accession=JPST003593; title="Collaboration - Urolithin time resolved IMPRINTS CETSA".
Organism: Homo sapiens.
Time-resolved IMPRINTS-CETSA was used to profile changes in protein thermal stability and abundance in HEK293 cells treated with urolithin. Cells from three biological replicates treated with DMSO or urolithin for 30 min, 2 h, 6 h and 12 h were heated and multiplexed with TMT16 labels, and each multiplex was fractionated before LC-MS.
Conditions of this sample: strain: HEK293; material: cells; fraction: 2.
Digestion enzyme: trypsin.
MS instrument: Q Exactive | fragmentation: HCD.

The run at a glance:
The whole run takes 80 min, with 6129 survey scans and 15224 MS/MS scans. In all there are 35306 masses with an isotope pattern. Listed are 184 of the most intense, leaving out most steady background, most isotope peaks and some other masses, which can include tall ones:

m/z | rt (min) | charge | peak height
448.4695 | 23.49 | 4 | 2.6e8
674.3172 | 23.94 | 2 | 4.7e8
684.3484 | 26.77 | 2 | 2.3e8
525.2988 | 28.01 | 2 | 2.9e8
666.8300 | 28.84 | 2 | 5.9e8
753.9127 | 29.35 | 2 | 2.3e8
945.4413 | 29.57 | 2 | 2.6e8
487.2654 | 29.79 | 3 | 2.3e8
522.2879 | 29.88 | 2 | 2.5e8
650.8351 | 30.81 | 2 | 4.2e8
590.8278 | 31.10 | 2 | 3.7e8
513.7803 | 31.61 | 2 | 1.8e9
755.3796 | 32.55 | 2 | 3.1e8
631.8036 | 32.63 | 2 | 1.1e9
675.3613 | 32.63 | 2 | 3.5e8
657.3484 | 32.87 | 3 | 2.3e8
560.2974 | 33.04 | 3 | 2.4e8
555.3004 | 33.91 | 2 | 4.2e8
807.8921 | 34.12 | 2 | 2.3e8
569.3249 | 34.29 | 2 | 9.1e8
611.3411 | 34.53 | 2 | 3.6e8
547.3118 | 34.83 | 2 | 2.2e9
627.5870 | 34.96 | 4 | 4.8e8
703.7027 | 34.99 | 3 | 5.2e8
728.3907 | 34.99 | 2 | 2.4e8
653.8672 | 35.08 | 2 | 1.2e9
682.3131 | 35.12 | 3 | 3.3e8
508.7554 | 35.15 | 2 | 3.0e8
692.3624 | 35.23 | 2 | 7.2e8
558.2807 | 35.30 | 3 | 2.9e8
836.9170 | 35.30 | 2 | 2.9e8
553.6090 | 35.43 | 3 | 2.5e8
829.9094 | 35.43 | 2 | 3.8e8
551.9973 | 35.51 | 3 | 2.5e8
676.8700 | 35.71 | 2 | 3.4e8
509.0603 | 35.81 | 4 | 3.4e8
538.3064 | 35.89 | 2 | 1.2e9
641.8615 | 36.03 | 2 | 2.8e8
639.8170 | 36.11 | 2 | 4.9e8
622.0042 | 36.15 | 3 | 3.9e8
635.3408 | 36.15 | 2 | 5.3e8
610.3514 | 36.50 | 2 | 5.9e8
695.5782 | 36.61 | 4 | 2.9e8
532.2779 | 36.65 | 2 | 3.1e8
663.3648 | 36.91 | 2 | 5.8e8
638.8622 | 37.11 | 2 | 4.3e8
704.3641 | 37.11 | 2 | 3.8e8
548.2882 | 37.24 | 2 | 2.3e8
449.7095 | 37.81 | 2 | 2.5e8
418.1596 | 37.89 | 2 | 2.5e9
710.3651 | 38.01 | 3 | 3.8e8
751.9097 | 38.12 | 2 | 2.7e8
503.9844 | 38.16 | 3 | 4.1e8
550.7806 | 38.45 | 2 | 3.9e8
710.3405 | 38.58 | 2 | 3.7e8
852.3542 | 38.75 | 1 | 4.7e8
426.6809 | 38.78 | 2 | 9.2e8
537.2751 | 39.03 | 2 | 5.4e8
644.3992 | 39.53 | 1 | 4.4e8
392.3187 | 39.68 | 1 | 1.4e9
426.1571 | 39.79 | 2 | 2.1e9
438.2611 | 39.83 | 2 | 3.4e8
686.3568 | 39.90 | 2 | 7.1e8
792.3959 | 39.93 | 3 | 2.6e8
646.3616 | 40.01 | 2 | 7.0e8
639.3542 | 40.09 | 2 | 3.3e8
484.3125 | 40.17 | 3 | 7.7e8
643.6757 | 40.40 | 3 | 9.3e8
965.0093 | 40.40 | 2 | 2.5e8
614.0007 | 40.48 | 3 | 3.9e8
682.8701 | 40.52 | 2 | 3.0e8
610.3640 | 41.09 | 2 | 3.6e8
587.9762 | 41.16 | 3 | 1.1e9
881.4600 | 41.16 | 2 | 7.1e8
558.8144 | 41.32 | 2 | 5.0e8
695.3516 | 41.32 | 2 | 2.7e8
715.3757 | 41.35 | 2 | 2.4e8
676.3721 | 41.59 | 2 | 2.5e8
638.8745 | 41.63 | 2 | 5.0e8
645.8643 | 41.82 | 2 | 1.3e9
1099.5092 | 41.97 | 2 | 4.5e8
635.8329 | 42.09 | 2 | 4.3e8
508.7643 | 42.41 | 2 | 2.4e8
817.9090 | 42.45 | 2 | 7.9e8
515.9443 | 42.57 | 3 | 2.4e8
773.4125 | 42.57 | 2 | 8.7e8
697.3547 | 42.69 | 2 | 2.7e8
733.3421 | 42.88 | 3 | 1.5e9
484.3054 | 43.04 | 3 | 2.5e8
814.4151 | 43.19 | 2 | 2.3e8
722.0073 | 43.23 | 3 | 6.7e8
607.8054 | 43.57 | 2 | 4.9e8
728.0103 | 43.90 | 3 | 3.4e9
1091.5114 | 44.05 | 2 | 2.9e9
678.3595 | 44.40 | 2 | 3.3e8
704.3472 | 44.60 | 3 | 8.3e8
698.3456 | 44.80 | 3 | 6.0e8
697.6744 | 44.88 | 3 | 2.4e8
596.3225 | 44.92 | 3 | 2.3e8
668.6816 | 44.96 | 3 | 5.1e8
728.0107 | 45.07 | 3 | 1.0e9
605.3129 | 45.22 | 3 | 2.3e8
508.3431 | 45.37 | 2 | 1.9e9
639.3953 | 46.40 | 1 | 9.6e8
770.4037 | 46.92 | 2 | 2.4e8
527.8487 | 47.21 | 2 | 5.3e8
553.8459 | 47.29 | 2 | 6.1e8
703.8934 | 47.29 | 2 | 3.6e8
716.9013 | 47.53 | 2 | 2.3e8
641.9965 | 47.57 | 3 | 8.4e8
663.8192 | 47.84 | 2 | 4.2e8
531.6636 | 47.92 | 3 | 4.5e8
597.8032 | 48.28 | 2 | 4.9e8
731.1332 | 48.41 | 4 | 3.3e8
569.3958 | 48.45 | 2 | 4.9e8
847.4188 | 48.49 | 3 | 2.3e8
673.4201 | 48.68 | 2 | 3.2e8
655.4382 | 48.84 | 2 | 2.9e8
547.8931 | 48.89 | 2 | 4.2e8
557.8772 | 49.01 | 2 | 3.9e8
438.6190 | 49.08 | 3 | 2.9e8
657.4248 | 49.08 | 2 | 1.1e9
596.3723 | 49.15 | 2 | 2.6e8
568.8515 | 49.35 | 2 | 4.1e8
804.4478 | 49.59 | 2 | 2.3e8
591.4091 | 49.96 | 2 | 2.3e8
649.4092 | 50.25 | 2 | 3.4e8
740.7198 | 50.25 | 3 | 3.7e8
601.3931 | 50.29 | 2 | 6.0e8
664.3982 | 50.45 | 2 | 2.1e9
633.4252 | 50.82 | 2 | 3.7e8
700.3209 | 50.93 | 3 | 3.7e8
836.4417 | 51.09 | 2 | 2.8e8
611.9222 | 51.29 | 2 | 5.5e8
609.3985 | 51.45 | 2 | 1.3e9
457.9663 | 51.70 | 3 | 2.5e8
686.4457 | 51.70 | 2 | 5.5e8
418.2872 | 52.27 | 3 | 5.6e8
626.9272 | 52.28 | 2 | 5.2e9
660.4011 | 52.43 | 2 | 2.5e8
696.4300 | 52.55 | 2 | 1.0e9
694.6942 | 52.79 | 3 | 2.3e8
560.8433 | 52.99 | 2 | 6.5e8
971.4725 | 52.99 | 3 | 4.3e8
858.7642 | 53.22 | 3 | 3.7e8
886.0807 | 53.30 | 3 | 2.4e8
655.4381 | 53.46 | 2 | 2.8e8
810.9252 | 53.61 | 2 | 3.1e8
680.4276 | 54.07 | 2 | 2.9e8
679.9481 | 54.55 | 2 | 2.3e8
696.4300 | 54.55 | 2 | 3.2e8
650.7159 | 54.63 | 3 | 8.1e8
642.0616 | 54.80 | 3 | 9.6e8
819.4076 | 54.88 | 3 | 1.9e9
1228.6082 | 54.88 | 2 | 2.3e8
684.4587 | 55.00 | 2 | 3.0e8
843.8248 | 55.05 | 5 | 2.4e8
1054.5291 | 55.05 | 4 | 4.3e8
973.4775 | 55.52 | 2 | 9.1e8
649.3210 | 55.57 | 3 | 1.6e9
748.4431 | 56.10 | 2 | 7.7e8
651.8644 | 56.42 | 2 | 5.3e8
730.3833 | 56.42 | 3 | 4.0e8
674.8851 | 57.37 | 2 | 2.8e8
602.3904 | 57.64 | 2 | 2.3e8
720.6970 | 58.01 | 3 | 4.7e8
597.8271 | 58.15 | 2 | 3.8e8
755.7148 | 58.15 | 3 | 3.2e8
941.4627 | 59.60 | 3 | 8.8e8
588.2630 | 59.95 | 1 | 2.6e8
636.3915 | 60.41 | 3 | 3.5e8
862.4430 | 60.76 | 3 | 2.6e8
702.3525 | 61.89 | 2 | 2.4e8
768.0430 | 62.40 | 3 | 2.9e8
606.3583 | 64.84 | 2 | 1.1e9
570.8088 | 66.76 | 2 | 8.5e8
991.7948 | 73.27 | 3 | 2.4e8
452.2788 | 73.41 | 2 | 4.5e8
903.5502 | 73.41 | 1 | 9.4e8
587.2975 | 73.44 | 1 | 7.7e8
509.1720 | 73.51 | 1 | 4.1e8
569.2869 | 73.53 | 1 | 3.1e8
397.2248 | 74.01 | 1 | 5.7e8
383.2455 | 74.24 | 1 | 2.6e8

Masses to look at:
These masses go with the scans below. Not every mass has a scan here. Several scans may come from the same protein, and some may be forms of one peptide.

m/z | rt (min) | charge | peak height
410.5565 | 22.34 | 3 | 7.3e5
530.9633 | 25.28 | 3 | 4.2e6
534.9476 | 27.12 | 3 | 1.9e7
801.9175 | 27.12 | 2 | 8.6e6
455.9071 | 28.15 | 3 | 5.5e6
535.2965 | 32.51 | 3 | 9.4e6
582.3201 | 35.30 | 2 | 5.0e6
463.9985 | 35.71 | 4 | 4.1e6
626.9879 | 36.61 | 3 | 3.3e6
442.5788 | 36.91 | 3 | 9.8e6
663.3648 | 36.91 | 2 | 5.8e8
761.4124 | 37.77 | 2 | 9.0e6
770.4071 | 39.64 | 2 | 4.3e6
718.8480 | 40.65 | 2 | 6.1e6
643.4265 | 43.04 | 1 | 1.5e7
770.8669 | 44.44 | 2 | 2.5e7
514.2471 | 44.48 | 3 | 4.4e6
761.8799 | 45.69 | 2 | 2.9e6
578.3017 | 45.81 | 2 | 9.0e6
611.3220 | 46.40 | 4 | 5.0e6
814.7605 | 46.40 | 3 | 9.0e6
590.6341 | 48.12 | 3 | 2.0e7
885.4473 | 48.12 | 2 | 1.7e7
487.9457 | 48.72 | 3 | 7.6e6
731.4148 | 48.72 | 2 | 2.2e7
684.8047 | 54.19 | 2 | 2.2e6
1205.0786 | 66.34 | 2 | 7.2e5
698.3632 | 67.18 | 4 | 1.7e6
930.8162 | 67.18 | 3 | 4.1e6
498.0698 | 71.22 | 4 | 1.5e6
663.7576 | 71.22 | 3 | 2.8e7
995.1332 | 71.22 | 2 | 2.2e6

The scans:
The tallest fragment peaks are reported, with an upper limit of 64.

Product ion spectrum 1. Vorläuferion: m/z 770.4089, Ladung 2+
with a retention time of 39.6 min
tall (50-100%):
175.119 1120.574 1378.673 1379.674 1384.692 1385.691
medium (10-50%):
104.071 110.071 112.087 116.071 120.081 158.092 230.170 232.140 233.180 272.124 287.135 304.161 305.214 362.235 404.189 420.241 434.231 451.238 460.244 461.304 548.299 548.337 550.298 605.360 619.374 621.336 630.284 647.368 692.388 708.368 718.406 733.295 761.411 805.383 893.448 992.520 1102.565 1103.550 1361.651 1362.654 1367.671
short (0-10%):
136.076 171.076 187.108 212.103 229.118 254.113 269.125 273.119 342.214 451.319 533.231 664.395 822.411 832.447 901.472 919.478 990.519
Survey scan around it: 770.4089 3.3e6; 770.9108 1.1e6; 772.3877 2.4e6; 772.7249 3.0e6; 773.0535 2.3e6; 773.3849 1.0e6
Annotated peaks: y1+ +R at 175.12; y2+ +E at 304.16; y4+ +FV at 550.30; y5+ +A at 621.34; y6+ +S at 708.37; y7+ +N at 822.41; y8+ +A at 893.45; y9+ +V at 992.52; y10+ +Q at 1120.57; b1+ +(tmtpro)-D at 420.24; b2+ +Q at 548.30; b3+ +V at 647.37; b4+ +A at 718.41; b5+ +N at 832.45; b6+ +S at 919.48; b7+ +A at 990.52; y1-NH3+ at 158.09; y2-NH3+ at 287.14; y7-NH3+ at 805.38; y10-H2O+ at 1102.57; y10-NH3+ at 1103.55; b6-H2O+ at 901.47; a3+ at 619.37; int(VE) at 229.12; int(ANS) at 273.12; imm. R-NH3 at 112.09; imm. F at 120.08; intact tag at 305.21
Candidate peptides:
1) (tmtpro)-DQVANSAFVER (high)
From: Heat shock protein HSP 90-alpha (HSP90AA1, P07900)

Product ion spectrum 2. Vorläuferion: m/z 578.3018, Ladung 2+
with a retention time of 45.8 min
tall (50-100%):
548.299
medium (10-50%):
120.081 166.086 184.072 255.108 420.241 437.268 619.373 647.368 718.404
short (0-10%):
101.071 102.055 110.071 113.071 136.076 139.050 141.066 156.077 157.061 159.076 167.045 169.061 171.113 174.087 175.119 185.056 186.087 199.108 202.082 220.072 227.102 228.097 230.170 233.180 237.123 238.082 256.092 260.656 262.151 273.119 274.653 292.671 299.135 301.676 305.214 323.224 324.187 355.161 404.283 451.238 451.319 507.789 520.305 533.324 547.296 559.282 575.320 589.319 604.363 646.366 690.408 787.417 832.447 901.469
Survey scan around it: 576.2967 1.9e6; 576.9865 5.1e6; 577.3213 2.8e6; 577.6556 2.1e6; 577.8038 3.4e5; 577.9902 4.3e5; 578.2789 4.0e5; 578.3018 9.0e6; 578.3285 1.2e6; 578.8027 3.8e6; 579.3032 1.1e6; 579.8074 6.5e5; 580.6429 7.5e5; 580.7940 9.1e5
Relative to scan 1, this peptide measures about 384.21 Da lighter. Shared peaks include scan 1's b1+, b2+, b3+, b4+ and b5+. Shifted by that mass: scan 1's y4+ to 166.09 (y1+ here), y5+ to 237.12 (y2+ here).
Annotated peaks: y1+ +F at 166.09; y2+ +A at 237.12; b1+ +(tmtpro)-D at 420.24; b2+ +Q at 548.30; b3+ +V at 647.37; b4+ +A at 718.40; b5+ +N at 832.45; b6-H2O+ at 901.47; a2+ at 520.31; a3+ at 619.37; a4+ at 690.41; int(SA-H2O) at 141.07; int(SA) at 159.08; int(VA) at 171.11; int(NS-CO) at 174.09; int(NS-H2O) at 184.07; int(AN) at 186.09; int(NS) at 202.08; int(ANS-H2O) at 255.11; int(ANS) at 273.12; imm. Q at 101.07; imm. F at 120.08; intact tag at 305.21
Candidate peptides:
1) (tmtpro)-DQVANSAF (high)
From: Heat shock protein HSP 90-alpha (HSP90AA1, P07900) (or a close relative)

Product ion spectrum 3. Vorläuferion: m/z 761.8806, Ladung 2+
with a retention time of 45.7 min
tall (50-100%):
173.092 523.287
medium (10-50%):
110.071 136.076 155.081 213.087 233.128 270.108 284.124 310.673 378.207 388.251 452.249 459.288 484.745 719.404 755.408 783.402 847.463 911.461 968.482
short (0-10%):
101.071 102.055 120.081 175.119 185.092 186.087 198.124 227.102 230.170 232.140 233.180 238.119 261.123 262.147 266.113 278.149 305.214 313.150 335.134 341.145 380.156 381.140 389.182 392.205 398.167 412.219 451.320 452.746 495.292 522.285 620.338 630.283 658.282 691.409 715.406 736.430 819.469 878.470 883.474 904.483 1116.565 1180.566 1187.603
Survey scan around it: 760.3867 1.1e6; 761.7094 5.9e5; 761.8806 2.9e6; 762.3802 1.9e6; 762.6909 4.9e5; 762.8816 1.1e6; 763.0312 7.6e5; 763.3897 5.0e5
Annotated peaks: y2+ +PG at 173.09; b1+ +(tmtpro)-M(ox) at 452.25; b2+ +A at 523.29; b3+ +P at 620.34; b4+ +Y at 783.40; b5+ +Q at 911.46; b6+ +G at 968.48; b8+ +PD at 1180.57; y2-H2O+ at 155.08; b2-CH4SO+ at 459.29; b4-CH4SO+ at 719.40; b5-CH4SO+ at 847.46; b6-CH4SO+ at 904.48; b8-CH4SO+ at 1116.57; b9-CH4SO+ at 1187.60; a2+ at 495.29; a4+ at 755.41; int(PD-CO) at 185.09; int(QG) at 186.09; int(PD) at 213.09; int(PY-CO) at 233.13; int(PY) at 261.12; int(GPD) at 270.11; int(PDA) at 284.12; int(GPDA) at 341.15; int(PYQ) at 389.18; int(QGPD) at 398.17; int(PYQGPD) at 658.28; imm. Q at 101.07; imm. Y at 136.08; intact tag at 305.21
Candidate peptides:
1) (tmtpro)-M(ox)APYQGPDAVPG (high)
From: Alpha-actinin-4 (ACTN4, O43707)

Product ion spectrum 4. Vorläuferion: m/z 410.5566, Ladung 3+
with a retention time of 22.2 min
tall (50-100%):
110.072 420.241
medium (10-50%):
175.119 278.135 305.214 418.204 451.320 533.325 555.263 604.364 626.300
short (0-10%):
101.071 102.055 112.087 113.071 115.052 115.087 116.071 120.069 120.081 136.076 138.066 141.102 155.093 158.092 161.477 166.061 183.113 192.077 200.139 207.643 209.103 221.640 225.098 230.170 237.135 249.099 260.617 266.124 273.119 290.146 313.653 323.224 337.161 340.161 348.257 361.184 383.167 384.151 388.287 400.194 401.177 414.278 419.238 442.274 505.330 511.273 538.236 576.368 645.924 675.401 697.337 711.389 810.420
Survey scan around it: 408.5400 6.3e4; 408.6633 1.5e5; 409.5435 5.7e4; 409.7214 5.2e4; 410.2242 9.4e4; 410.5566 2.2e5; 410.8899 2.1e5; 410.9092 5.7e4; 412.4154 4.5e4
Annotated peaks: y1+ +R at 175.12; y2+ +D at 290.15; y3+ +Q at 418.20; y4+ +H at 555.26; y4++ at 278.14; y5+ +A at 626.30; y5++ at 313.65; y6+ +A at 697.34; y7+ +L at 810.42; b1+ +(tmtpro)-D at 420.24; b2+ +L at 533.33; b3+ +A at 604.36; b4+ +A at 675.40; y1-NH3+ at 158.09; y2-NH3+ at 273.12; y3-H2O+ at 400.19; y3-NH3+ at 401.18; y4-NH3+ at 538.24; a2+ at 505.33; a3+ at 576.37; int(AH) at 209.10; int(HQ) at 266.12; int(AHQ) at 337.16; imm. Q at 101.07; imm. H at 110.07; imm. R-NH3 at 112.09; intact tag at 305.21
Candidate peptides:
1) (tmtpro)-DLAAHQDR (high)
From: Alpha-actinin-4 (ACTN4, O43707) (or a close relative)

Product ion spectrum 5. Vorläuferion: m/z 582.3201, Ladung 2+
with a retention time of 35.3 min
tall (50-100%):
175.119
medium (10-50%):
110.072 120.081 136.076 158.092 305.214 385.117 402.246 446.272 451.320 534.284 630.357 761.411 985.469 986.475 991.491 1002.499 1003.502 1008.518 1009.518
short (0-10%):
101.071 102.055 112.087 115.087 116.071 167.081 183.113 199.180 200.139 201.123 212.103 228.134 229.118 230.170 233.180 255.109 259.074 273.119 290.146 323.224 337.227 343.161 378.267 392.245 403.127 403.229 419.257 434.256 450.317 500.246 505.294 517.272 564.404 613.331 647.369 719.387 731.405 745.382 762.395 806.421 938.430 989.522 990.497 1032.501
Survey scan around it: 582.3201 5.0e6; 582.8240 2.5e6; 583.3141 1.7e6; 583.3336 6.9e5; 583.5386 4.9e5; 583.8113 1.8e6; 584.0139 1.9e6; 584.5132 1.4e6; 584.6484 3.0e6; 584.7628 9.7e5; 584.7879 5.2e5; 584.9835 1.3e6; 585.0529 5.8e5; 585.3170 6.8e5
Annotated peaks: y1+ +R at 175.12; y2+ +D at 290.15; y3+ +L at 403.23; y4+ +N at 517.27; y5+ +L at 630.36; y6+ +D at 745.38; b1+ +(tmtpro)-N at 419.26; b2+ +D at 534.28; b3+ +L at 647.37; b4+ +N at 761.41; b6+ +LD at 989.52; y1-NH3+ at 158.09; y2-NH3+ at 273.12; y4-NH3+ at 500.25; y5-NH3+ at 613.33; int(DLN) at 343.16; imm. R-NH3 at 112.09; intact tag at 305.21
Candidate peptides:
1) (tmtpro)-NDLNLDR (high)
From: DDB1- and CUL4-associated factor 6 (DCAF6, Q58WW2)

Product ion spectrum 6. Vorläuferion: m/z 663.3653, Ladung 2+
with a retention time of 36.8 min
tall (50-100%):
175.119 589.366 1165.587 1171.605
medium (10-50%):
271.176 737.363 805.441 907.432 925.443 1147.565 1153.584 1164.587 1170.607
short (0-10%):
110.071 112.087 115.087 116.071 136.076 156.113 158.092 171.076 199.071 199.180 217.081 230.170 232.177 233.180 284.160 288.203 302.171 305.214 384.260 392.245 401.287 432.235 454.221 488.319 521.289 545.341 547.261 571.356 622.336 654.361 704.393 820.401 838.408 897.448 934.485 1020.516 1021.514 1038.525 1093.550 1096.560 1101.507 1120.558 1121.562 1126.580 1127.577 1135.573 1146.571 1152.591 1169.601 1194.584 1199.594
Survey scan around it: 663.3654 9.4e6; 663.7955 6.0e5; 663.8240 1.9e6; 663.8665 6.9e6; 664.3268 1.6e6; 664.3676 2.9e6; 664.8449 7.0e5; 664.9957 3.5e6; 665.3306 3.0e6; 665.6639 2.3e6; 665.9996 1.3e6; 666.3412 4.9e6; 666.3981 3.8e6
Annotated peaks: y1+ +R at 175.12; y2+ +I at 288.20; y3+ +L at 401.29; y4+ +S at 488.32; y5+ +T at 589.37; y6+ +D at 704.39; y7+ +T at 805.44; y8+ +E at 934.49; b1+ +(tmtpro)-S at 392.25; b2+ +E at 521.29; b3+ +T at 622.34; b4+ +D at 737.36; b5+ +T at 838.41; b6+ +S at 925.44; b7+ +L at 1038.53; y1-NH3+ at 158.09; y2-NH3+ at 271.18; y3-NH3+ at 384.26; y5-H2O+ at 571.36; b5-H2O+ at 820.40; b6-H2O+ at 907.43; b7-H2O+ at 1020.52; a6+ at 897.45; precursor-H2O++ at 654.36; int(TD-H2O) at 199.07; int(TD) at 217.08; int(TSL-H2O) at 284.16; int(TSL) at 302.17; imm. R-NH3 at 112.09; intact tag at 305.21; b7-H2O+ isotope at 1021.51
Candidate peptides:
1) (tmtpro)-SETDTSLIR (high)
From: T-complex protein 1 subunit zeta (CCT6A, P40227)

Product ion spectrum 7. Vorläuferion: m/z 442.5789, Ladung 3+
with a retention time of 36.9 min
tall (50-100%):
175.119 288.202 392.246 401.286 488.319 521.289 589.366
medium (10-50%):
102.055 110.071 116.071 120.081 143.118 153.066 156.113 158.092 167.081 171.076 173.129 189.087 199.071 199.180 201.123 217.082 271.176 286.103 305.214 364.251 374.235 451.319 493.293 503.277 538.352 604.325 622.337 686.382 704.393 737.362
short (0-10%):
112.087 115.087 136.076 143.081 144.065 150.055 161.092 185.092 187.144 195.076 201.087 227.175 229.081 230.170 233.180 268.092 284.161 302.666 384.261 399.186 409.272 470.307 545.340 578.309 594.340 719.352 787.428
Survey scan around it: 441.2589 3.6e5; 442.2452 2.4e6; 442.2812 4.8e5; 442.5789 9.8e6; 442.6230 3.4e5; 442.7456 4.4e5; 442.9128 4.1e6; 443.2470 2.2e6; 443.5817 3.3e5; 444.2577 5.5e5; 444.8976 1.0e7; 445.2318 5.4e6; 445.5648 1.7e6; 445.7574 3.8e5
The same neutral mass as scan 6, in a different charge state and at about the same time. Recurring here: scan 6's b3+, b4+, y1+, y2+, y3+, y4+, y5+ and y6+.
Annotated peaks: y1+ +R at 175.12; y2+ +I at 288.20; y3+ +L at 401.29; y4+ +S at 488.32; y5+ +T at 589.37; y6+ +D at 704.39; b1+ +(tmtpro)-S at 392.25; b2+ +E at 521.29; b3+ +T at 622.34; b4+ +D at 737.36; y1-NH3+ at 158.09; y2-NH3+ at 271.18; y3-NH3+ at 384.26; y4-H2O+ at 470.31; y6-H2O+ at 686.38; y7-H2O+ at 787.43; b2-H2O+ at 503.28; b3-H2O+ at 604.33; b4-H2O+ at 719.35; a1+ at 364.25; a2+ at 493.29; a3+ at 594.34; int(TS-CO) at 161.09; int(TS-H2O) at 171.08; int(SL-CO) at 173.13; int(TS) at 189.09; int(TD-H2O) at 199.07; int(LI-CO) at 199.18; int(SL) at 201.12; int(TD) at 217.08; int(LI) at 227.18; imm. E at 102.06; imm. R-NH3 at 112.09; intact tag at 305.21
Candidate peptides:
1) (tmtpro)-SETDTSLIR (high)
From: T-complex protein 1 subunit zeta (CCT6A, P40227)

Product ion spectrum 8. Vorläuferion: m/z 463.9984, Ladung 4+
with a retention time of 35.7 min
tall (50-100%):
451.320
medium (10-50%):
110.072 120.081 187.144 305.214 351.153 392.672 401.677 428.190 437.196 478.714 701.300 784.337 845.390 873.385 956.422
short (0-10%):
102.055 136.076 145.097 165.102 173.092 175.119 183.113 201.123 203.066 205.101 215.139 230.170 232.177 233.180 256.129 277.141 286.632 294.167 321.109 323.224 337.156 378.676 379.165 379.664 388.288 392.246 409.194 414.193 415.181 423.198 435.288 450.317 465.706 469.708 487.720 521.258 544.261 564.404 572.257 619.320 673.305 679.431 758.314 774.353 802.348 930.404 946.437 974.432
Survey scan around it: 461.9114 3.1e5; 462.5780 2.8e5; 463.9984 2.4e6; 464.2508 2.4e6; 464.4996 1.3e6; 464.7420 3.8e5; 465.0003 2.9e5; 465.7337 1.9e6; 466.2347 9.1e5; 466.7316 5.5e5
Annotated peaks: y1+ +K(tmtpro) at 451.32; y2+ +I at 564.40; y3+ +D at 679.43; b2+ +HR at 294.17; b3+ +D at 409.19; b3++ at 205.10; b4+ +Y at 572.26; b4++ at 286.63; b5+ +E at 701.30; b5++ at 351.15; b6+ +T at 802.35; b6++ at 401.68; b7+ +A at 873.39; b7++ at 437.20; b8+ +T at 974.43; b8++ at 487.72; b9++ +L at 544.26; b2-NH3+ at 277.14; b6-H2O+ at 784.34; b6-H2O++ at 392.67; b7-H2O++ at 428.19; b8-H2O+ at 956.42; b8-H2O++ at 478.71; a5+ at 673.31; a6+ at 774.35; a7+ at 845.39; a8+ at 946.44; int(TA-CO) at 145.10; int(TA) at 173.09; int(LS-H2O) at 183.11; int(TL-CO) at 187.14; int(LS) at 201.12; int(SD) at 203.07; int(TL) at 215.14; imm. E at 102.06; imm. H at 110.07; imm. Y at 136.08; intact tag at 305.21
Candidate peptides:
1) HRDYETATLSDIK(tmtpro) (high)
From: Alpha-actinin-4 (ACTN4, O43707)

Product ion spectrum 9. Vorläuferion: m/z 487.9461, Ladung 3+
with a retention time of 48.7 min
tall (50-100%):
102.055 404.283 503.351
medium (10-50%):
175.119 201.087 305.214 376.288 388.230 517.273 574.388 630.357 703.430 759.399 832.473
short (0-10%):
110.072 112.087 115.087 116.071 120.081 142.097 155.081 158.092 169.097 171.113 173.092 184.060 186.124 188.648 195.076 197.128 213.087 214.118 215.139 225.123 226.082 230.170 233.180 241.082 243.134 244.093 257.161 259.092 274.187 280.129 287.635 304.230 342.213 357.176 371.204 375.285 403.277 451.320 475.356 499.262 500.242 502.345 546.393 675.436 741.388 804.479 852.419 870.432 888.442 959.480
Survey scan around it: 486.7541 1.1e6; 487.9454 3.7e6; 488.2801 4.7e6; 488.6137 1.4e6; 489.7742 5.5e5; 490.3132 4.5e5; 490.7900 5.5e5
Annotated peaks: y1+ +R at 175.12; y2+ +V at 274.19; y3+ +N at 388.23; y4+ +E at 517.27; y5+ +L at 630.36; y6+ +E at 759.40; y7+ +E at 888.44; y8+ +A at 959.48; b1+ +(tmtpro)-V at 404.28; b2+ +V at 503.35; b3+ +A at 574.39; b4+ +E at 703.43; b5+ +E at 832.47; y1-NH3+ at 158.09; y2-NH3+ at 257.16; y3-NH3+ at 371.20; y4-H2O+ at 499.26; y4-NH3+ at 500.24; y6-H2O+ at 741.39; y7-H2O+ at 870.43; a1+ at 376.29; a2+ at 475.36; a3+ at 546.39; a4+ at 675.44; a5+ at 804.48; int(VA) at 171.11; int(AE-CO) at 173.09; int(NV-CO) at 186.12; int(AE) at 201.09; int(NV) at 214.12; int(EL-CO) at 215.14; int(EL-H2O) at 225.12; int(EN-H2O) at 226.08; int(EE-H2O) at 241.08; int(EL) at 243.13; int(EN) at 244.09; int(EE) at 259.09; int(LEN) at 357.18; imm. E at 102.06; imm. R-NH3 at 112.09; intact tag at 305.21
Candidate peptides:
1) (tmtpro)-VVAEELENVR (high)
From: F-box only protein 22 (FBXO22, Q8NEZ5)

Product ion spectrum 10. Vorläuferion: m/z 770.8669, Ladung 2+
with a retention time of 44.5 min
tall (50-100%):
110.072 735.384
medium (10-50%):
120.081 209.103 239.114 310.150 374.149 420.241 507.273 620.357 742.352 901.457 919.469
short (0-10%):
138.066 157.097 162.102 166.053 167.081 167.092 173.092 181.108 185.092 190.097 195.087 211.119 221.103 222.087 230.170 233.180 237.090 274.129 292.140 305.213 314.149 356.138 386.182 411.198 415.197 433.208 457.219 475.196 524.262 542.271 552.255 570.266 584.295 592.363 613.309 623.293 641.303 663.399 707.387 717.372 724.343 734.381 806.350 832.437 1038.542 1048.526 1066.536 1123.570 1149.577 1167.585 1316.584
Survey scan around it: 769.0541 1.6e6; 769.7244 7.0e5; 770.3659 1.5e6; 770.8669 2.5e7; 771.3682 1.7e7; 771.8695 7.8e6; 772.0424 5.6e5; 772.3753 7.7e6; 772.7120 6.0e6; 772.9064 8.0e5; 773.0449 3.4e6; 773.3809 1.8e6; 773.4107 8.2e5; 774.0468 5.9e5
Annotated peaks: y1+ +M(ox) at 166.05; y2+ +A at 237.09; y3+ +H at 374.15; y4+ +T at 475.20; y7+ +PSF at 806.35; b1+ +(tmtpro)-D at 420.24; b2+ +S at 507.27; b3+ +L at 620.36; b4+ +D at 735.38; b5+ +P at 832.44; b6+ +S at 919.47; b7+ +F at 1066.54; b8+ +T at 1167.59; y2-CH4SO+ at 173.09; y3-CH4SO+ at 310.15; y3-H2O+ at 356.14; y4-CH4SO+ at 411.20; y7-CH4SO+ at 742.35; b4-H2O+ at 717.37; b6-H2O+ at 901.46; b7-H2O+ at 1048.53; b8-H2O+ at 1149.58; a3+ at 592.36; a4+ at 707.39; a7+ at 1038.54; int(PS-CO) at 157.10; int(PS-H2O) at 167.08; int(HA-CO) at 181.11; int(PS) at 185.09; int(HA) at 209.10; int(TH-CO) at 211.12; int(TH-H2O) at 221.10; int(TH) at 239.11; int(FTH) at 386.18; int(PSFT) at 433.21; int(FTHA) at 457.22; int(PSFTH) at 570.27; int(PSFTHA) at 641.30; imm. H at 110.07; imm. F at 120.08; intact tag at 305.21
Candidate peptides:
1) (tmtpro)-DSLDPSFTHAM(ox) (high)
From: KH domain-containing, RNA-binding, signal transduction-associated protein 1 (KHDRBS1, Q07666)

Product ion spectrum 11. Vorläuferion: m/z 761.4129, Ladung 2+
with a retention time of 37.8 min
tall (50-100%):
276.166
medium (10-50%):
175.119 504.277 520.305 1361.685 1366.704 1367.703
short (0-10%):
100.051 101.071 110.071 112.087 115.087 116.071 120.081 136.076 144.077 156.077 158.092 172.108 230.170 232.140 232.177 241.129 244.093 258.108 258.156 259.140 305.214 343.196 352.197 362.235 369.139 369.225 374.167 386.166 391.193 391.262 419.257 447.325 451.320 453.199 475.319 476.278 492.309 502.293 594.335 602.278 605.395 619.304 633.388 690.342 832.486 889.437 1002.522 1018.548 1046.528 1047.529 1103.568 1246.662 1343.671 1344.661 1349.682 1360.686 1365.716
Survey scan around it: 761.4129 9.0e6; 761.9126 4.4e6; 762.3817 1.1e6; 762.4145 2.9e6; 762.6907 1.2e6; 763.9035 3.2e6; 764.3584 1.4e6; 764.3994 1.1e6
Annotated peaks: y1+ +R at 175.12; y2+ +T at 276.17; y3+ +D at 391.19; y4+ +I at 504.28; y5+ +D at 619.30; y6+ +A at 690.34; y8+ +QA at 889.44; y9+ +I at 1002.52; y10+ +T at 1103.57; b1+ +(tmtpro)-N at 419.26; b2+ +T at 520.31; b3+ +I at 633.39; b5+ +QA at 832.49; b7+ +AD at 1018.55; b9+ +ID at 1246.66; y1-NH3+ at 158.09; y2-H2O+ at 258.16; y2-NH3+ at 259.14; y3-NH3+ at 374.17; y5-NH3+ at 602.28; b2-H2O+ at 502.29; a1+ at 391.26; a2+ at 492.31; a3+ at 605.40; int(AAD) at 258.11; int(TIQ) at 343.20; int(QAAD) at 386.17; imm. Q at 101.07; imm. R-NH3 at 112.09; intact tag at 305.21
Candidate peptides:
1) (tmtpro)-NTIQAADIDTR (high)
From: Actin-related protein 2 (ACTR2, P61160)

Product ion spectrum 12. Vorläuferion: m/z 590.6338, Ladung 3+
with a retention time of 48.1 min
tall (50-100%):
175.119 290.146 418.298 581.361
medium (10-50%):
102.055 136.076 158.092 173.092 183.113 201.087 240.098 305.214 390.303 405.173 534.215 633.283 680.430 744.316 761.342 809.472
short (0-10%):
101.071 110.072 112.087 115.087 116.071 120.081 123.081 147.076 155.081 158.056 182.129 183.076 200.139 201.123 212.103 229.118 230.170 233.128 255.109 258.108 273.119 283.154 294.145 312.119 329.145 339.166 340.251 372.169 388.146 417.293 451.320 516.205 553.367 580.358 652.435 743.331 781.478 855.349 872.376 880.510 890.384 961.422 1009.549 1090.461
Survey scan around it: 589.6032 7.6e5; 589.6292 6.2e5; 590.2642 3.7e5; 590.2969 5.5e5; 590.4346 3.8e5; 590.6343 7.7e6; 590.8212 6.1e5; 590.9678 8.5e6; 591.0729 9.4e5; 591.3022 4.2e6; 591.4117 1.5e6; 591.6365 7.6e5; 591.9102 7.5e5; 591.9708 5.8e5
Annotated peaks: y1+ +R at 175.12; y2+ +D at 290.15; y3+ +D at 405.17; y4+ +E at 534.22; y5+ +V at 633.28; y6+ +Q at 761.34; y7+ +E at 890.38; y8+ +A at 961.42; y9+ +E at 1090.46; b1+ +(tmtpro)-I at 418.30; b2+ +Y at 581.36; b3+ +V at 680.43; b4+ +E at 809.47; b5+ +A at 880.51; b6+ +E at 1009.55; y1-NH3+ at 158.09; y2-NH3+ at 273.12; y3-NH3+ at 388.15; y4-H2O+ at 516.21; y6-H2O+ at 743.33; y6-NH3+ at 744.32; y6-H2O++ at 372.17; y7-H2O+ at 872.38; a1+ at 390.30; a2+ at 553.37; a3+ at 652.44; a4+ at 781.48; int(EA-CO) at 173.09; int(EA-H2O) at 183.08; int(EA) at 201.09; int(VE-CO) at 201.12; int(VE) at 229.12; int(EQ-H2O) at 240.10; int(EQ) at 258.11; int(AEQ) at 329.15; imm. Q at 101.07; imm. E at 102.06; imm. R-NH3 at 112.09; imm. Y at 136.08; intact tag at 305.21
Candidate peptides:
1) (tmtpro)-IYVEAEQVEDDR (high)
From: Puromycin-sensitive aminopeptidase (NPEPPS, P55786)

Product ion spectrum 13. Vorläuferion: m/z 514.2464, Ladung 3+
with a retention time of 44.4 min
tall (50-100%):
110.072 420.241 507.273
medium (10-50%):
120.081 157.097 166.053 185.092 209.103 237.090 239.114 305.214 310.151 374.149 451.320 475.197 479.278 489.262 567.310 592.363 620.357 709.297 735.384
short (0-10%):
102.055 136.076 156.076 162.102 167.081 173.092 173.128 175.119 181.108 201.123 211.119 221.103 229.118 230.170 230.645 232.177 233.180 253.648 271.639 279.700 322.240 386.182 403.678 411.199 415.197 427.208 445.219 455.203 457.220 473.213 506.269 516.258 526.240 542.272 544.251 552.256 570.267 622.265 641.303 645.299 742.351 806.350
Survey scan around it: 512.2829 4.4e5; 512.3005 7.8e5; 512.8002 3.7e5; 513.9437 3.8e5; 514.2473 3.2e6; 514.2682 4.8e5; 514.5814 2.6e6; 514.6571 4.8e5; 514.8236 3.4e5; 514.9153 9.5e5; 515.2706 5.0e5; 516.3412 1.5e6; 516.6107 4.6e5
The same neutral mass as scan 10, in a different charge state and at about the same time. Recurring here: that scan's b2+, b3+, b4+, y1+, y2+, y3+, y4+ and y7+.
Annotated peaks: y1+ +M(ox) at 166.05; y2+ +A at 237.09; y3+ +H at 374.15; y4+ +T at 475.20; y5+ +F at 622.27; y6+ +S at 709.30; y7+ +P at 806.35; y7++ at 403.68; b1+ +(tmtpro)-D at 420.24; b2+ +S at 507.27; b3+ +L at 620.36; b4+ +D at 735.38; y1-CH4SO+ at 102.06; y2-CH4SO+ at 173.09; y3-CH4SO+ at 310.15; y4-CH4SO+ at 411.20; y6-CH4SO+ at 645.30; y7-CH4SO+ at 742.35; b2-H2O+ at 489.26; a2+ at 479.28; a3+ at 592.36; int(PS-CO) at 157.10; int(PS-H2O) at 167.08; int(SL-CO) at 173.13; int(HA-CO) at 181.11; int(PS) at 185.09; int(SL) at 201.12; int(HA) at 209.10; int(TH-CO) at 211.12; int(TH-H2O) at 221.10; int(LD) at 229.12; int(TH) at 239.11; int(FTH) at 386.18; int(FTHA) at 457.22; int(SFTH) at 473.21; int(PSFTH) at 570.27; int(PSFTHA) at 641.30; imm. H at 110.07; imm. F at 120.08; intact tag at 305.21
Candidate peptides:
1) (tmtpro)-DSLDPSFTHAM(ox) (high)
From: KH domain-containing, RNA-binding, signal transduction-associated protein 1 (KHDRBS1, Q07666)

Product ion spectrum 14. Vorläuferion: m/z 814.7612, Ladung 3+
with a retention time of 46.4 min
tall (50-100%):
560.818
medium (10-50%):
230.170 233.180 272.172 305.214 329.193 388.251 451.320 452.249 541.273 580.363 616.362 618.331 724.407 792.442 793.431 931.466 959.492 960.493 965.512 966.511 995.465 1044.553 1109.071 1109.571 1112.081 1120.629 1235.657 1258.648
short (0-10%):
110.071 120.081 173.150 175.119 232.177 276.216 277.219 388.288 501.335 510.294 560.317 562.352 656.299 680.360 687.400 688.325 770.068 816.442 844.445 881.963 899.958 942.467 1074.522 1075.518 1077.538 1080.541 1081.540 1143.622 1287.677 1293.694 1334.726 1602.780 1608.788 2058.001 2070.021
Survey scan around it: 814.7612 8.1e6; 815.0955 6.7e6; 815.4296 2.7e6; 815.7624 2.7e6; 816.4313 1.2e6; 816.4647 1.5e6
Annotated peaks: y1+ +K(tmtpro) at 451.32; y2+ +E at 580.36; y4+ +PD at 792.44; y6++ +AR at 510.29; y7+ +T at 1120.63; y7++ at 560.82; y8+ +N(deam) at 1235.66; y8++ at 618.33; y9+ +V at 1334.73; y10++ +I at 724.41; y13++ +AED at 881.96; b1+ +(tmtpro)-M(ox) at 452.25; b3+ +LD at 680.36; b6+ +AED at 995.47; y2-H2O+ at 562.35; b2-CH4SO+ at 501.34; b3-CH4SO+ at 616.36; b4-CH4SO+ at 687.40; b5-CH4SO+ at 816.44; b6-CH4SO+ at 931.47; b7-CH4SO+ at 1044.55; b8-CH4SO+ at 1143.62; b9-CH4SO+ at 1258.65; precursor-CH4SO+++ at 793.43; int(TAR) at 329.19; intact tag at 305.21
Candidate peptides:
1) (tmtpro)-M(ox)LDAEDIVN(deam)TARPDEK(tmtpro) (high)
From: Alpha-actinin-4 (ACTN4, O43707)

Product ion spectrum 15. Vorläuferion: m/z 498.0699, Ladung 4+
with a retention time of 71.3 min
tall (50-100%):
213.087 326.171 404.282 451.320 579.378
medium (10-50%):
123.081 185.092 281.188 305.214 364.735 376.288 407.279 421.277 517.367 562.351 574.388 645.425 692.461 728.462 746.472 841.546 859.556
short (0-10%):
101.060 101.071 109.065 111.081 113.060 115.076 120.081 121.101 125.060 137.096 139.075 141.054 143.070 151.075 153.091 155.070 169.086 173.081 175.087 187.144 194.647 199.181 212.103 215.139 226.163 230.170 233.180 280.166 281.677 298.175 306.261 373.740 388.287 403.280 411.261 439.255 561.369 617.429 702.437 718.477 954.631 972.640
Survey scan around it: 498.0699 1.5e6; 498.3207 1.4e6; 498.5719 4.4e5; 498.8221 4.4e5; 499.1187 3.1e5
Annotated peaks: y1+ +K(tmtpro) at 451.32; y1++ at 226.16; y2+ +Q at 579.38; y3+ +I at 692.46; y4++ +L at 403.28; b1+ +(tmtpro)-V at 404.28; b2+ +L at 517.37; b3+ +G at 574.39; b4+ +A at 645.43; b5+ +T at 746.47; b6+ +L at 859.56; b7+ +L at 972.64; y2-H2O+ at 561.37; y2-NH3+ at 562.35; y2-NH3++ at 281.68; b5-H2O+ at 728.46; b6-H2O+ at 841.55; b7-H2O+ at 954.63; a1+ at 376.29; a4+ at 617.43; a5+ at 718.48; int(PD-CO) at 185.09; int(TL-CO) at 187.14; int(PD) at 213.09; int(TL) at 215.14; int(LPD) at 326.17; int(LLPD) at 439.26; imm. Q at 101.07; intact tag at 305.21
Candidate peptides:
1) (tmtpro)-VLGATLLPDLIQK(tmtpro) (high)
From: Puromycin-sensitive aminopeptidase (NPEPPS, P55786)

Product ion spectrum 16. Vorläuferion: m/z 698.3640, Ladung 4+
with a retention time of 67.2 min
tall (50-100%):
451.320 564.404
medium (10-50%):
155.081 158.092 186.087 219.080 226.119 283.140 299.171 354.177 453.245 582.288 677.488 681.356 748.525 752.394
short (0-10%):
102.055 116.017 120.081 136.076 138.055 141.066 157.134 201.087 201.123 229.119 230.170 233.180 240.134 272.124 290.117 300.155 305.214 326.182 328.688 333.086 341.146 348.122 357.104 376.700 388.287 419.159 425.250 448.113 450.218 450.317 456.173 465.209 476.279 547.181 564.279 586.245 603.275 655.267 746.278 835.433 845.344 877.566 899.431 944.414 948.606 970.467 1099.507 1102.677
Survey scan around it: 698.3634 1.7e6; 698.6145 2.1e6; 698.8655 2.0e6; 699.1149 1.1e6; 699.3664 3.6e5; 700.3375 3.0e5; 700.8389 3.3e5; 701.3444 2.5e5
Annotated peaks: y1+ +K(tmtpro) at 451.32; y2+ +I at 564.40; y3+ +L at 677.49; y4+ +A at 748.53; y5+ +E at 877.57; y6+ +A at 948.61; b2+ +NA at 186.09; b3+ +I at 299.17; b6+ +DDG at 586.25; b7+ +C(cam) at 746.28; b8+ +V at 845.34; b9+ +V at 944.41; y8-CH4SO+ at 1102.68; a2+ at 158.09; int(PG) at 155.08; int(AE) at 201.09; int(ID-CO) at 201.12; int(AM(ox)) at 219.08; int(PGA) at 226.12; int(ID) at 229.12; int(AEA) at 272.12; int(PGAG) at 283.14; int(AM(ox)A) at 290.12; int(AID) at 300.16; int(DGC(cam)) at 333.09; int(M(ox)AE) at 348.12; int(PGAGA) at 354.18; int(AM(ox)AE) at 419.16; int(DDGC(cam)) at 448.11; int(PGAGAV) at 453.25; imm. E at 102.06; intact tag at 305.21
Candidate peptides:
1) NAIDDGC(cam)VVPGAGAVEVAM(ox)AEALIK(tmtpro) (fairly high)
From: T-complex protein 1 subunit zeta (CCT6A, P40227)

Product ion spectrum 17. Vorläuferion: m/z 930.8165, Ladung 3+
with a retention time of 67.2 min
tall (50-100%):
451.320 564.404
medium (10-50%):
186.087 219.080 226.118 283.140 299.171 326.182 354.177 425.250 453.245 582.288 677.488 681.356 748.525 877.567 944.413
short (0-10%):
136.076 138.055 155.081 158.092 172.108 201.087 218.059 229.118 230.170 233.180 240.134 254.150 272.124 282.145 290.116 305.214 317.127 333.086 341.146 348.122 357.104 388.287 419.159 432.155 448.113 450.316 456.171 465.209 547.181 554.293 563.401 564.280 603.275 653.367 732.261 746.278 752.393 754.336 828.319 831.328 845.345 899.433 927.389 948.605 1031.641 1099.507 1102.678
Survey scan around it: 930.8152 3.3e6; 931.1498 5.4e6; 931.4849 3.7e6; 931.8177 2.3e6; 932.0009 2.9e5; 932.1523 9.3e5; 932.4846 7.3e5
The same neutral mass as scan 16, in a different charge state and at about the same time. The peaks in common include that scan's b8+, b9+, y1+, y2+, y3+, y4+, y5+ and y6+.
Annotated peaks: y1+ +K(tmtpro) at 451.32; y2+ +I at 564.40; y3+ +L at 677.49; y4+ +A at 748.53; y5+ +E at 877.57; y6+ +A at 948.61; b2+ +NA at 186.09; b3+ +I at 299.17; b7+ at 746.28; b8+ +V at 845.35; b9+ +V at 944.41; y7-CH4SO+ at 1031.64; y8-CH4SO+ at 1102.68; b3-NH3+ at 282.15; b8-NH3+ at 828.32; b9-NH3+ at 927.39; a2+ at 158.09; int(PG) at 155.08; int(AE) at 201.09; int(GC(cam)) at 218.06; int(AM(ox)) at 219.08; int(PGA) at 226.12; int(ID) at 229.12; int(VPG) at 254.15; int(AEA) at 272.12; int(PGAG) at 283.14; int(AM(ox)A) at 290.12; int(GC(cam)V) at 317.13; int(DGC(cam)) at 333.09; int(M(ox)AE) at 348.12; int(PGAGA) at 354.18; int(AM(ox)AE) at 419.16; int(DGC(cam)V) at 432.16; int(DDGC(cam)) at 448.11; int(PGAGAV) at 453.25; intact tag at 305.21
Candidate peptides:
1) NAIDDGC(cam)VVPGAGAVEVAM(ox)AEALIK(tmtpro) (fairly high)
From: T-complex protein 1 subunit zeta (CCT6A, P40227)

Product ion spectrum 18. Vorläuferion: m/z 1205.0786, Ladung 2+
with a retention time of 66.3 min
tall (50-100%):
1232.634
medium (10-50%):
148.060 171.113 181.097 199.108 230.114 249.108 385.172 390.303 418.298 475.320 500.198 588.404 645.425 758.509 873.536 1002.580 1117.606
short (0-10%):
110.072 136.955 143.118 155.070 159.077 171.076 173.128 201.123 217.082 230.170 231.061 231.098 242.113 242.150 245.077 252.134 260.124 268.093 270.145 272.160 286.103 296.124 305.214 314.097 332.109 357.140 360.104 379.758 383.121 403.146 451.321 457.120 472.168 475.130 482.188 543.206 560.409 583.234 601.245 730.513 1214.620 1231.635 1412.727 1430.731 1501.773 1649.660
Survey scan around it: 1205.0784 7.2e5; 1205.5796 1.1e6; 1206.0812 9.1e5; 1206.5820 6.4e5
Annotated peaks: y1+ +E at 148.06; y2+ +T at 249.11; b1+ +(tmtpro)-L at 418.30; b2+ +G at 475.32; b3+ +L at 588.40; b4+ +G at 645.43; b5+ +I at 758.51; b6+ +D at 873.54; b7+ +E at 1002.58; b8+ +D at 1117.61; b9+ +D at 1232.63; b11+ +PT at 1430.73; b12+ +A at 1501.77; y2-H2O+ at 231.10; b9-H2O+ at 1214.62; b11-H2O+ at 1412.73; a1+ at 390.30; a3+ at 560.41; a5+ at 730.51; int(GL-CO) at 143.12; int(SA) at 159.08; int(GL) at 171.11; int(VT-CO) at 173.13; int(PT-H2O) at 181.10; int(PT) at 199.11; int(VT) at 201.12; int(DT) at 217.08; int(SAA) at 230.11; int(DD) at 231.06; int(TSA-H2O) at 242.11; int(AAV) at 242.15; int(DE) at 245.08; int(PTA-H2O) at 252.13; int(TSA) at 260.12; int(PTA) at 270.15; int(AVT) at 272.16; int(DDT-H2O) at 314.10; int(DDT) at 332.11; int(DED) at 360.10; int(DPTA) at 385.17; int(TADD) at 403.15; int(DEDD) at 475.13; int(PTADD) at 500.20; int(PTADDT) at 601.25; intact tag at 305.21
Candidate peptides:
1) (tmtpro)-LGLGIDEDDPTADDTSAAVTE (high)
From: Heat shock protein HSP 90-alpha (HSP90AA1, P07900)

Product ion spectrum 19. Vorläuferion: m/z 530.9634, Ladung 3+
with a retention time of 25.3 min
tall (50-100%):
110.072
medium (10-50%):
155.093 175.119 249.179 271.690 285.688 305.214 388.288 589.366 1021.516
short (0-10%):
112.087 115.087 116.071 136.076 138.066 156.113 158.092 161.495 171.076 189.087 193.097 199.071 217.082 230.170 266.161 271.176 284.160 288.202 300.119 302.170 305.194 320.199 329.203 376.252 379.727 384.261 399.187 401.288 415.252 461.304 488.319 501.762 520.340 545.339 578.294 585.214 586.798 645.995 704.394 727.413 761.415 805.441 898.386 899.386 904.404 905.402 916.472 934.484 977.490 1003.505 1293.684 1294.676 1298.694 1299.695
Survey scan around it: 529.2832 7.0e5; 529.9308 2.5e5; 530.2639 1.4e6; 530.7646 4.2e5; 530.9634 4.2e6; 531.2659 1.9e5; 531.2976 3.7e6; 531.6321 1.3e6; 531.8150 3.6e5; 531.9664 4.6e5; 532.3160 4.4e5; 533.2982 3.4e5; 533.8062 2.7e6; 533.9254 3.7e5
Relative to scan 6, this peptide measures about 265.15 Da heavier. The peaks in common include scan 6's y1+, y2+, y3+, y4+, y5+, y6+, y7+ and y8+.
Annotated peaks: y1+ +R at 175.12; y2+ +I at 288.20; y3+ +L at 401.29; y4+ +S at 488.32; y5+ +T at 589.37; y6+ +D at 704.39; y7+ +T at 805.44; y8+ +E at 934.48; y9+ +S at 1021.52; y10++ +K(tmtpro) at 727.41; b2++ +HK(tmtpro) at 285.69; b3++ +S at 329.20; b6++ +ETD at 501.76; y1-NH3+ at 158.09; y2-NH3+ at 271.18; y3-NH3+ at 384.26; y8-H2O+ at 916.47; y9-H2O+ at 1003.51; b3-H2O++ at 320.20; b8-H2O++ at 586.80; int(TS-H2O) at 171.08; int(TS) at 189.09; int(SE-H2O) at 199.07; int(SE) at 217.08; int(TSL-H2O) at 284.16; int(TSL) at 302.17; int(TSLI) at 415.25; int(K(tmtpro)S) at 520.34; imm. H at 110.07; imm. R-NH3 at 112.09; intact tag at 305.21
Candidate peptides:
1) HK(tmtpro)SETDTSLIR (high)
From: T-complex protein 1 subunit zeta (CCT6A, P40227)

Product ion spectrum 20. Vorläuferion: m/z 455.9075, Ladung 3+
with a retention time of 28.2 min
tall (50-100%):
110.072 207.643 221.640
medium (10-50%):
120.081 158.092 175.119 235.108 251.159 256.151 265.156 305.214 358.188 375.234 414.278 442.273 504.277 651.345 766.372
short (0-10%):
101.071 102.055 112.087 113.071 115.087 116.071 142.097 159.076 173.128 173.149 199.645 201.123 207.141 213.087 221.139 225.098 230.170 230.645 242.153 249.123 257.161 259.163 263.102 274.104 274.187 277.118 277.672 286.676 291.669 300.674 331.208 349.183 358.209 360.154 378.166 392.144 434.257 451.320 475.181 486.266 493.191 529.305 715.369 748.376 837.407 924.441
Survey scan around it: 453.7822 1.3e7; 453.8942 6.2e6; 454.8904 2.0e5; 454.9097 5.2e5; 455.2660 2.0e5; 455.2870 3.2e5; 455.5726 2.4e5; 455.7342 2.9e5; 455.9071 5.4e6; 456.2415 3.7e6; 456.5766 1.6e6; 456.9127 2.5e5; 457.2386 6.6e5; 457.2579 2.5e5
Annotated peaks: y1+ +R at 175.12; y2+ +V at 274.19; y3+ +T at 375.23; y4+ +E at 504.28; y5+ +F at 651.35; y6+ +D at 766.37; y7+ +A at 837.41; y8+ +S at 924.44; b1+ +(tmtpro)-H at 442.27; b1++ at 221.64; b2+ +S at 529.31; b2++ at 265.16; b3++ +A at 300.67; b4+ +D at 715.37; b4++ at 358.19; y1-NH3+ at 158.09; y2-NH3+ at 257.16; y3-NH3+ at 358.21; y4-H2O+ at 486.27; b2-H2O++ at 256.15; b3-H2O++ at 291.67; b4-H2O++ at 349.18; a1+ at 414.28; int(SA) at 159.08; int(TV-CO) at 173.13; int(TV) at 201.12; int(DF-CO) at 235.11; int(FE-CO) at 249.12; int(DF) at 263.10; int(SAD) at 274.10; int(FE) at 277.12; int(FET-H2O) at 360.15; int(FET) at 378.17; int(DFE) at 392.14; int(DFET) at 493.19; imm. E at 102.06; imm. H at 110.07; imm. R-NH3 at 112.09; imm. F at 120.08; intact tag at 305.21
Candidate peptides:
1) (tmtpro)-HSADFETVR (high)
From: Actin-related protein 2 (ACTR2, P61160)

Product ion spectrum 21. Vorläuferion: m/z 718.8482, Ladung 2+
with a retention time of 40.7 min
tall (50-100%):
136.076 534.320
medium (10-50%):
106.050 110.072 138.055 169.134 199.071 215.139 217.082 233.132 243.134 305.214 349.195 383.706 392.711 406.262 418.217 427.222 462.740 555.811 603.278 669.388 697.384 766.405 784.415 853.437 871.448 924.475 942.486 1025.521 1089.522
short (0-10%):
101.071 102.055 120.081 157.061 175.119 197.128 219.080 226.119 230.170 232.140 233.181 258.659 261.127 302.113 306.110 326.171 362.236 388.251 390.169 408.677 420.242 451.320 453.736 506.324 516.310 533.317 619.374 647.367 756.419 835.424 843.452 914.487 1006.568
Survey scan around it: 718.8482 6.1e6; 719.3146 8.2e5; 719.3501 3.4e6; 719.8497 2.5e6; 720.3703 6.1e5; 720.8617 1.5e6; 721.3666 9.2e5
Annotated peaks: y1+ +S at 106.05; b1+ +(tmtpro)-T at 406.26; b2+ +Q at 534.32; b3+ +Y at 697.38; b4+ +S at 784.42; b5+ +S at 871.45; b6+ +A at 942.49; b7+ +M(ox) at 1089.52; y2-H2O+ at 217.08; b2-H2O+ at 516.31; b4-H2O+ at 766.41; b5-H2O+ at 853.44; b6-H2O+ at 924.48; b7-CH4SO+ at 1025.52; a2+ at 506.32; a3+ at 669.39; a4+ at 756.42; a5+ at 843.45; a6+ at 914.49; int(LE-CO) at 215.14; int(AM(ox)) at 219.08; int(M(ox)L-CO) at 233.13; int(LE) at 243.13; int(M(ox)L) at 261.13; int(SAM(ox)) at 306.11; int(M(ox)LE) at 390.17; imm. Q at 101.07; imm. E at 102.06; imm. Y at 136.08; intact tag at 305.21
Candidate peptides:
1) (tmtpro)-TQYSSAM(ox)LES (high)
From: Puromycin-sensitive aminopeptidase (NPEPPS, P55786)

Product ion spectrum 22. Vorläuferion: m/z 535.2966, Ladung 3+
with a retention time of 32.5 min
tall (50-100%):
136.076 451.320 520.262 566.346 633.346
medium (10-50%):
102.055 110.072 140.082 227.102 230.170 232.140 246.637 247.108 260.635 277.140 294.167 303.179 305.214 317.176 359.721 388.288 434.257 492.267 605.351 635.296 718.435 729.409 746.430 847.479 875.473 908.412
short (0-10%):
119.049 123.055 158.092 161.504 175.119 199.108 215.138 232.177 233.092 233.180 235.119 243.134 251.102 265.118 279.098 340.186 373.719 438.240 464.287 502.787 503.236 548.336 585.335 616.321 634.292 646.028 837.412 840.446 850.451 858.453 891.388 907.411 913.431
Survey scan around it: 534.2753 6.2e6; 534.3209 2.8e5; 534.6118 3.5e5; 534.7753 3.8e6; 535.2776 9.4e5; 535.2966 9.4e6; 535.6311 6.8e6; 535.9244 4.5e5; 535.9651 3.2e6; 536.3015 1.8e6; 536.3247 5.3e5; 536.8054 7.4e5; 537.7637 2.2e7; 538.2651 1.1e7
Annotated peaks: y1+ +K(tmtpro) at 451.32; y2+ +D at 566.35; y3+ +Y at 729.41; y4+ +E at 858.45; b2+ +HR at 294.17; b4+ +PE at 520.26; b4++ at 260.64; b5+ +L at 633.35; b5++ at 317.18; b6+ +I at 746.43; b6++ at 373.72; b7+ +E at 875.47; b7++ at 438.24; y2-H2O+ at 548.34; y4-H2O+ at 840.45; b2-NH3+ at 277.14; b4-NH3+ at 503.24; b5-NH3+ at 616.32; a4+ at 492.27; a5+ at 605.35; a6+ at 718.44; a7+ at 847.48; int(PE-CO) at 199.11; int(EL-CO) at 215.14; int(PE) at 227.10; int(EL) at 243.13; int(YD-CO) at 251.10; int(YD) at 279.10; int(PEL) at 340.19; imm. E at 102.06; imm. H at 110.07; imm. Y at 136.08; intact tag at 305.21
Candidate peptides:
1) HRPELIEYDK(tmtpro) (high)
From: Alpha-actinin-4 (ACTN4, O43707)

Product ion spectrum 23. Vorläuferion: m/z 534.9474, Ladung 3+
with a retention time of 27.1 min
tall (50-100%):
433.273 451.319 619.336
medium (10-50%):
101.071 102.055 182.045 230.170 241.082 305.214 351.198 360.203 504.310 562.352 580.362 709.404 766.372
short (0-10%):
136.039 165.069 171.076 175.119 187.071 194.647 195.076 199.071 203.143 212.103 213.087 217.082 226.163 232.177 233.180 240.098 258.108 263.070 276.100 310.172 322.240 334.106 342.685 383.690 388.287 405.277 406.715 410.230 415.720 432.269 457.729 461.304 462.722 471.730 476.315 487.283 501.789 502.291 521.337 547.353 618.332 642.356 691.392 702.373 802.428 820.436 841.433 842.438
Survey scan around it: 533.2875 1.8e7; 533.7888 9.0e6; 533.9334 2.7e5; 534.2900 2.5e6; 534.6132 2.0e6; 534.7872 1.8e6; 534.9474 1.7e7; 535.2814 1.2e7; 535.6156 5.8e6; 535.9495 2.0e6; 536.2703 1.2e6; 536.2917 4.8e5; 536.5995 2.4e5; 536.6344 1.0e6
Annotated peaks: y1+ +K(tmtpro) at 451.32; y1++ at 226.16; y2+ +E at 580.36; y3+ +E at 709.40; b1+ +(tmtpro)-Q at 433.27; b2+ +A at 504.31; b3+ +D at 619.34; b4+ +M(ox) at 766.37; y2-H2O+ at 562.35; y3-H2O+ at 691.39; y4-NH3+ at 820.44; y4-H2O++ at 410.23; b2-NH3+ at 487.28; b4-CH4SO+ at 702.37; a1+ at 405.28; a2+ at 476.32; int(AD) at 187.07; int(QE-H2O) at 240.10; int(QE) at 258.11; int(DM(ox)) at 263.07; int(M(ox)Q) at 276.10; int(ADM(ox)) at 334.11; imm. Q at 101.07; imm. E at 102.06; intact tag at 305.21
Candidate peptides:
1) (tmtpro)-QADM(ox)QEEK(tmtpro) (high)
From: Puromycin-sensitive aminopeptidase (NPEPPS, P55786)

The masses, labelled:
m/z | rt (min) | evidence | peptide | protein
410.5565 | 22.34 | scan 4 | (tmtpro)-DLAAHQDR | ACTN4 (or a close relative)
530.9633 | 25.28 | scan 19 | HK(tmtpro)SETDTSLIR | CCT6A
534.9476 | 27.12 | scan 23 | (tmtpro)-QADM(ox)QEEK(tmtpro) | NPEPPS
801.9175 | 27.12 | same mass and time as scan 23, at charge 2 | (tmtpro)-QADM(ox)QEEK(tmtpro) | NPEPPS
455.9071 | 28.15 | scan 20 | (tmtpro)-HSADFETVR | ACTR2
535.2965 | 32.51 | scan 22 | HRPELIEYDK(tmtpro) | ACTN4
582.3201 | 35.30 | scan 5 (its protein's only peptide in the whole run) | (tmtpro)-NDLNLDR | DCAF6 (rests on one peptide)
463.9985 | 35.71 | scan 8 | HRDYETATLSDIK(tmtpro) | ACTN4
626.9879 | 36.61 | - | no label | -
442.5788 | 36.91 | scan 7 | (tmtpro)-SETDTSLIR | CCT6A
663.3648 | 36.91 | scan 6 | (tmtpro)-SETDTSLIR | CCT6A
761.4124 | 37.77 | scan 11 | (tmtpro)-NTIQAADIDTR | ACTR2
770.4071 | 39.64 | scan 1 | (tmtpro)-DQVANSAFVER | HSP90AA1
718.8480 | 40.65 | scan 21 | (tmtpro)-TQYSSAM(ox)LES | NPEPPS
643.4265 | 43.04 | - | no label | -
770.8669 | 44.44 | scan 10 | (tmtpro)-DSLDPSFTHAM(ox) | KHDRBS1
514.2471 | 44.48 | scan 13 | (tmtpro)-DSLDPSFTHAM(ox) | KHDRBS1
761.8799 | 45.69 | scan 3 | (tmtpro)-M(ox)APYQGPDAVPG | ACTN4
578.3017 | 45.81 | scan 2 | (tmtpro)-DQVANSAF | HSP90AA1 (or a close relative)
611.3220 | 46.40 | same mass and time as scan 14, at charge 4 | (tmtpro)-M(ox)LDAEDIVN(deam)TARPDEK(tmtpro) | ACTN4
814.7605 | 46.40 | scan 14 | (tmtpro)-M(ox)LDAEDIVN(deam)TARPDEK(tmtpro) | ACTN4
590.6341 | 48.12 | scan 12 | (tmtpro)-IYVEAEQVEDDR | NPEPPS
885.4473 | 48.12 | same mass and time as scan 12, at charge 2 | (tmtpro)-IYVEAEQVEDDR | NPEPPS
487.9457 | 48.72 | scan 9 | (tmtpro)-VVAEELENVR | FBXO22
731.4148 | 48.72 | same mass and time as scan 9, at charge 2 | (tmtpro)-VVAEELENVR | FBXO22
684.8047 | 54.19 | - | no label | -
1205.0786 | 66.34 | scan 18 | (tmtpro)-LGLGIDEDDPTADDTSAAVTE | HSP90AA1
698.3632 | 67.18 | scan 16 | NAIDDGC(cam)VVPGAGAVEVAM(ox)AEALIK(tmtpro) | CCT6A
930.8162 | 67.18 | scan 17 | NAIDDGC(cam)VVPGAGAVEVAM(ox)AEALIK(tmtpro) | CCT6A
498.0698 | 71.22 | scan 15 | (tmtpro)-VLGATLLPDLIQK(tmtpro) | NPEPPS
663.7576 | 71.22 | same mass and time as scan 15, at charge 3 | (tmtpro)-VLGATLLPDLIQK(tmtpro) | NPEPPS
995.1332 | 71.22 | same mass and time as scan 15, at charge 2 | (tmtpro)-VLGATLLPDLIQK(tmtpro) | NPEPPS

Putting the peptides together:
- Scans 1, 2 and 18: 3 peptides of Heat shock protein HSP 90-alpha (HSP90AA1, P07900). These scans cover residues 500-510 and 694-714 of its 732 residues. 1 of the peptides could also come from a close relative.
- Scans 3, 4, 8, 14 and 22: 5 peptides of Alpha-actinin-4 (ACTN4, O43707). These scans cover residues 205-214, 240-255, 438-450, 462-469 and 883-894 of its 911 residues. 1 of the peptides could also come from a close relative.
- Scans 6, 7, 16, 17 and 19: 3 peptides of T-complex protein 1 subunit zeta (CCT6A, P40227). These scans cover residues 198-208 and 400-424 of its 531 residues.
- Scans 11 and 20: 2 peptides of Actin-related protein 2 (ACTR2, P61160). These scans cover residues 206-214 and 284-294 of its 394 residues.
- Scans 12, 15, 21 and 23: 4 peptides of Puromycin-sensitive aminopeptidase (NPEPPS, P55786). These scans cover residues 506-517, 591-600, 769-776 and 782-794 of its 919 residues.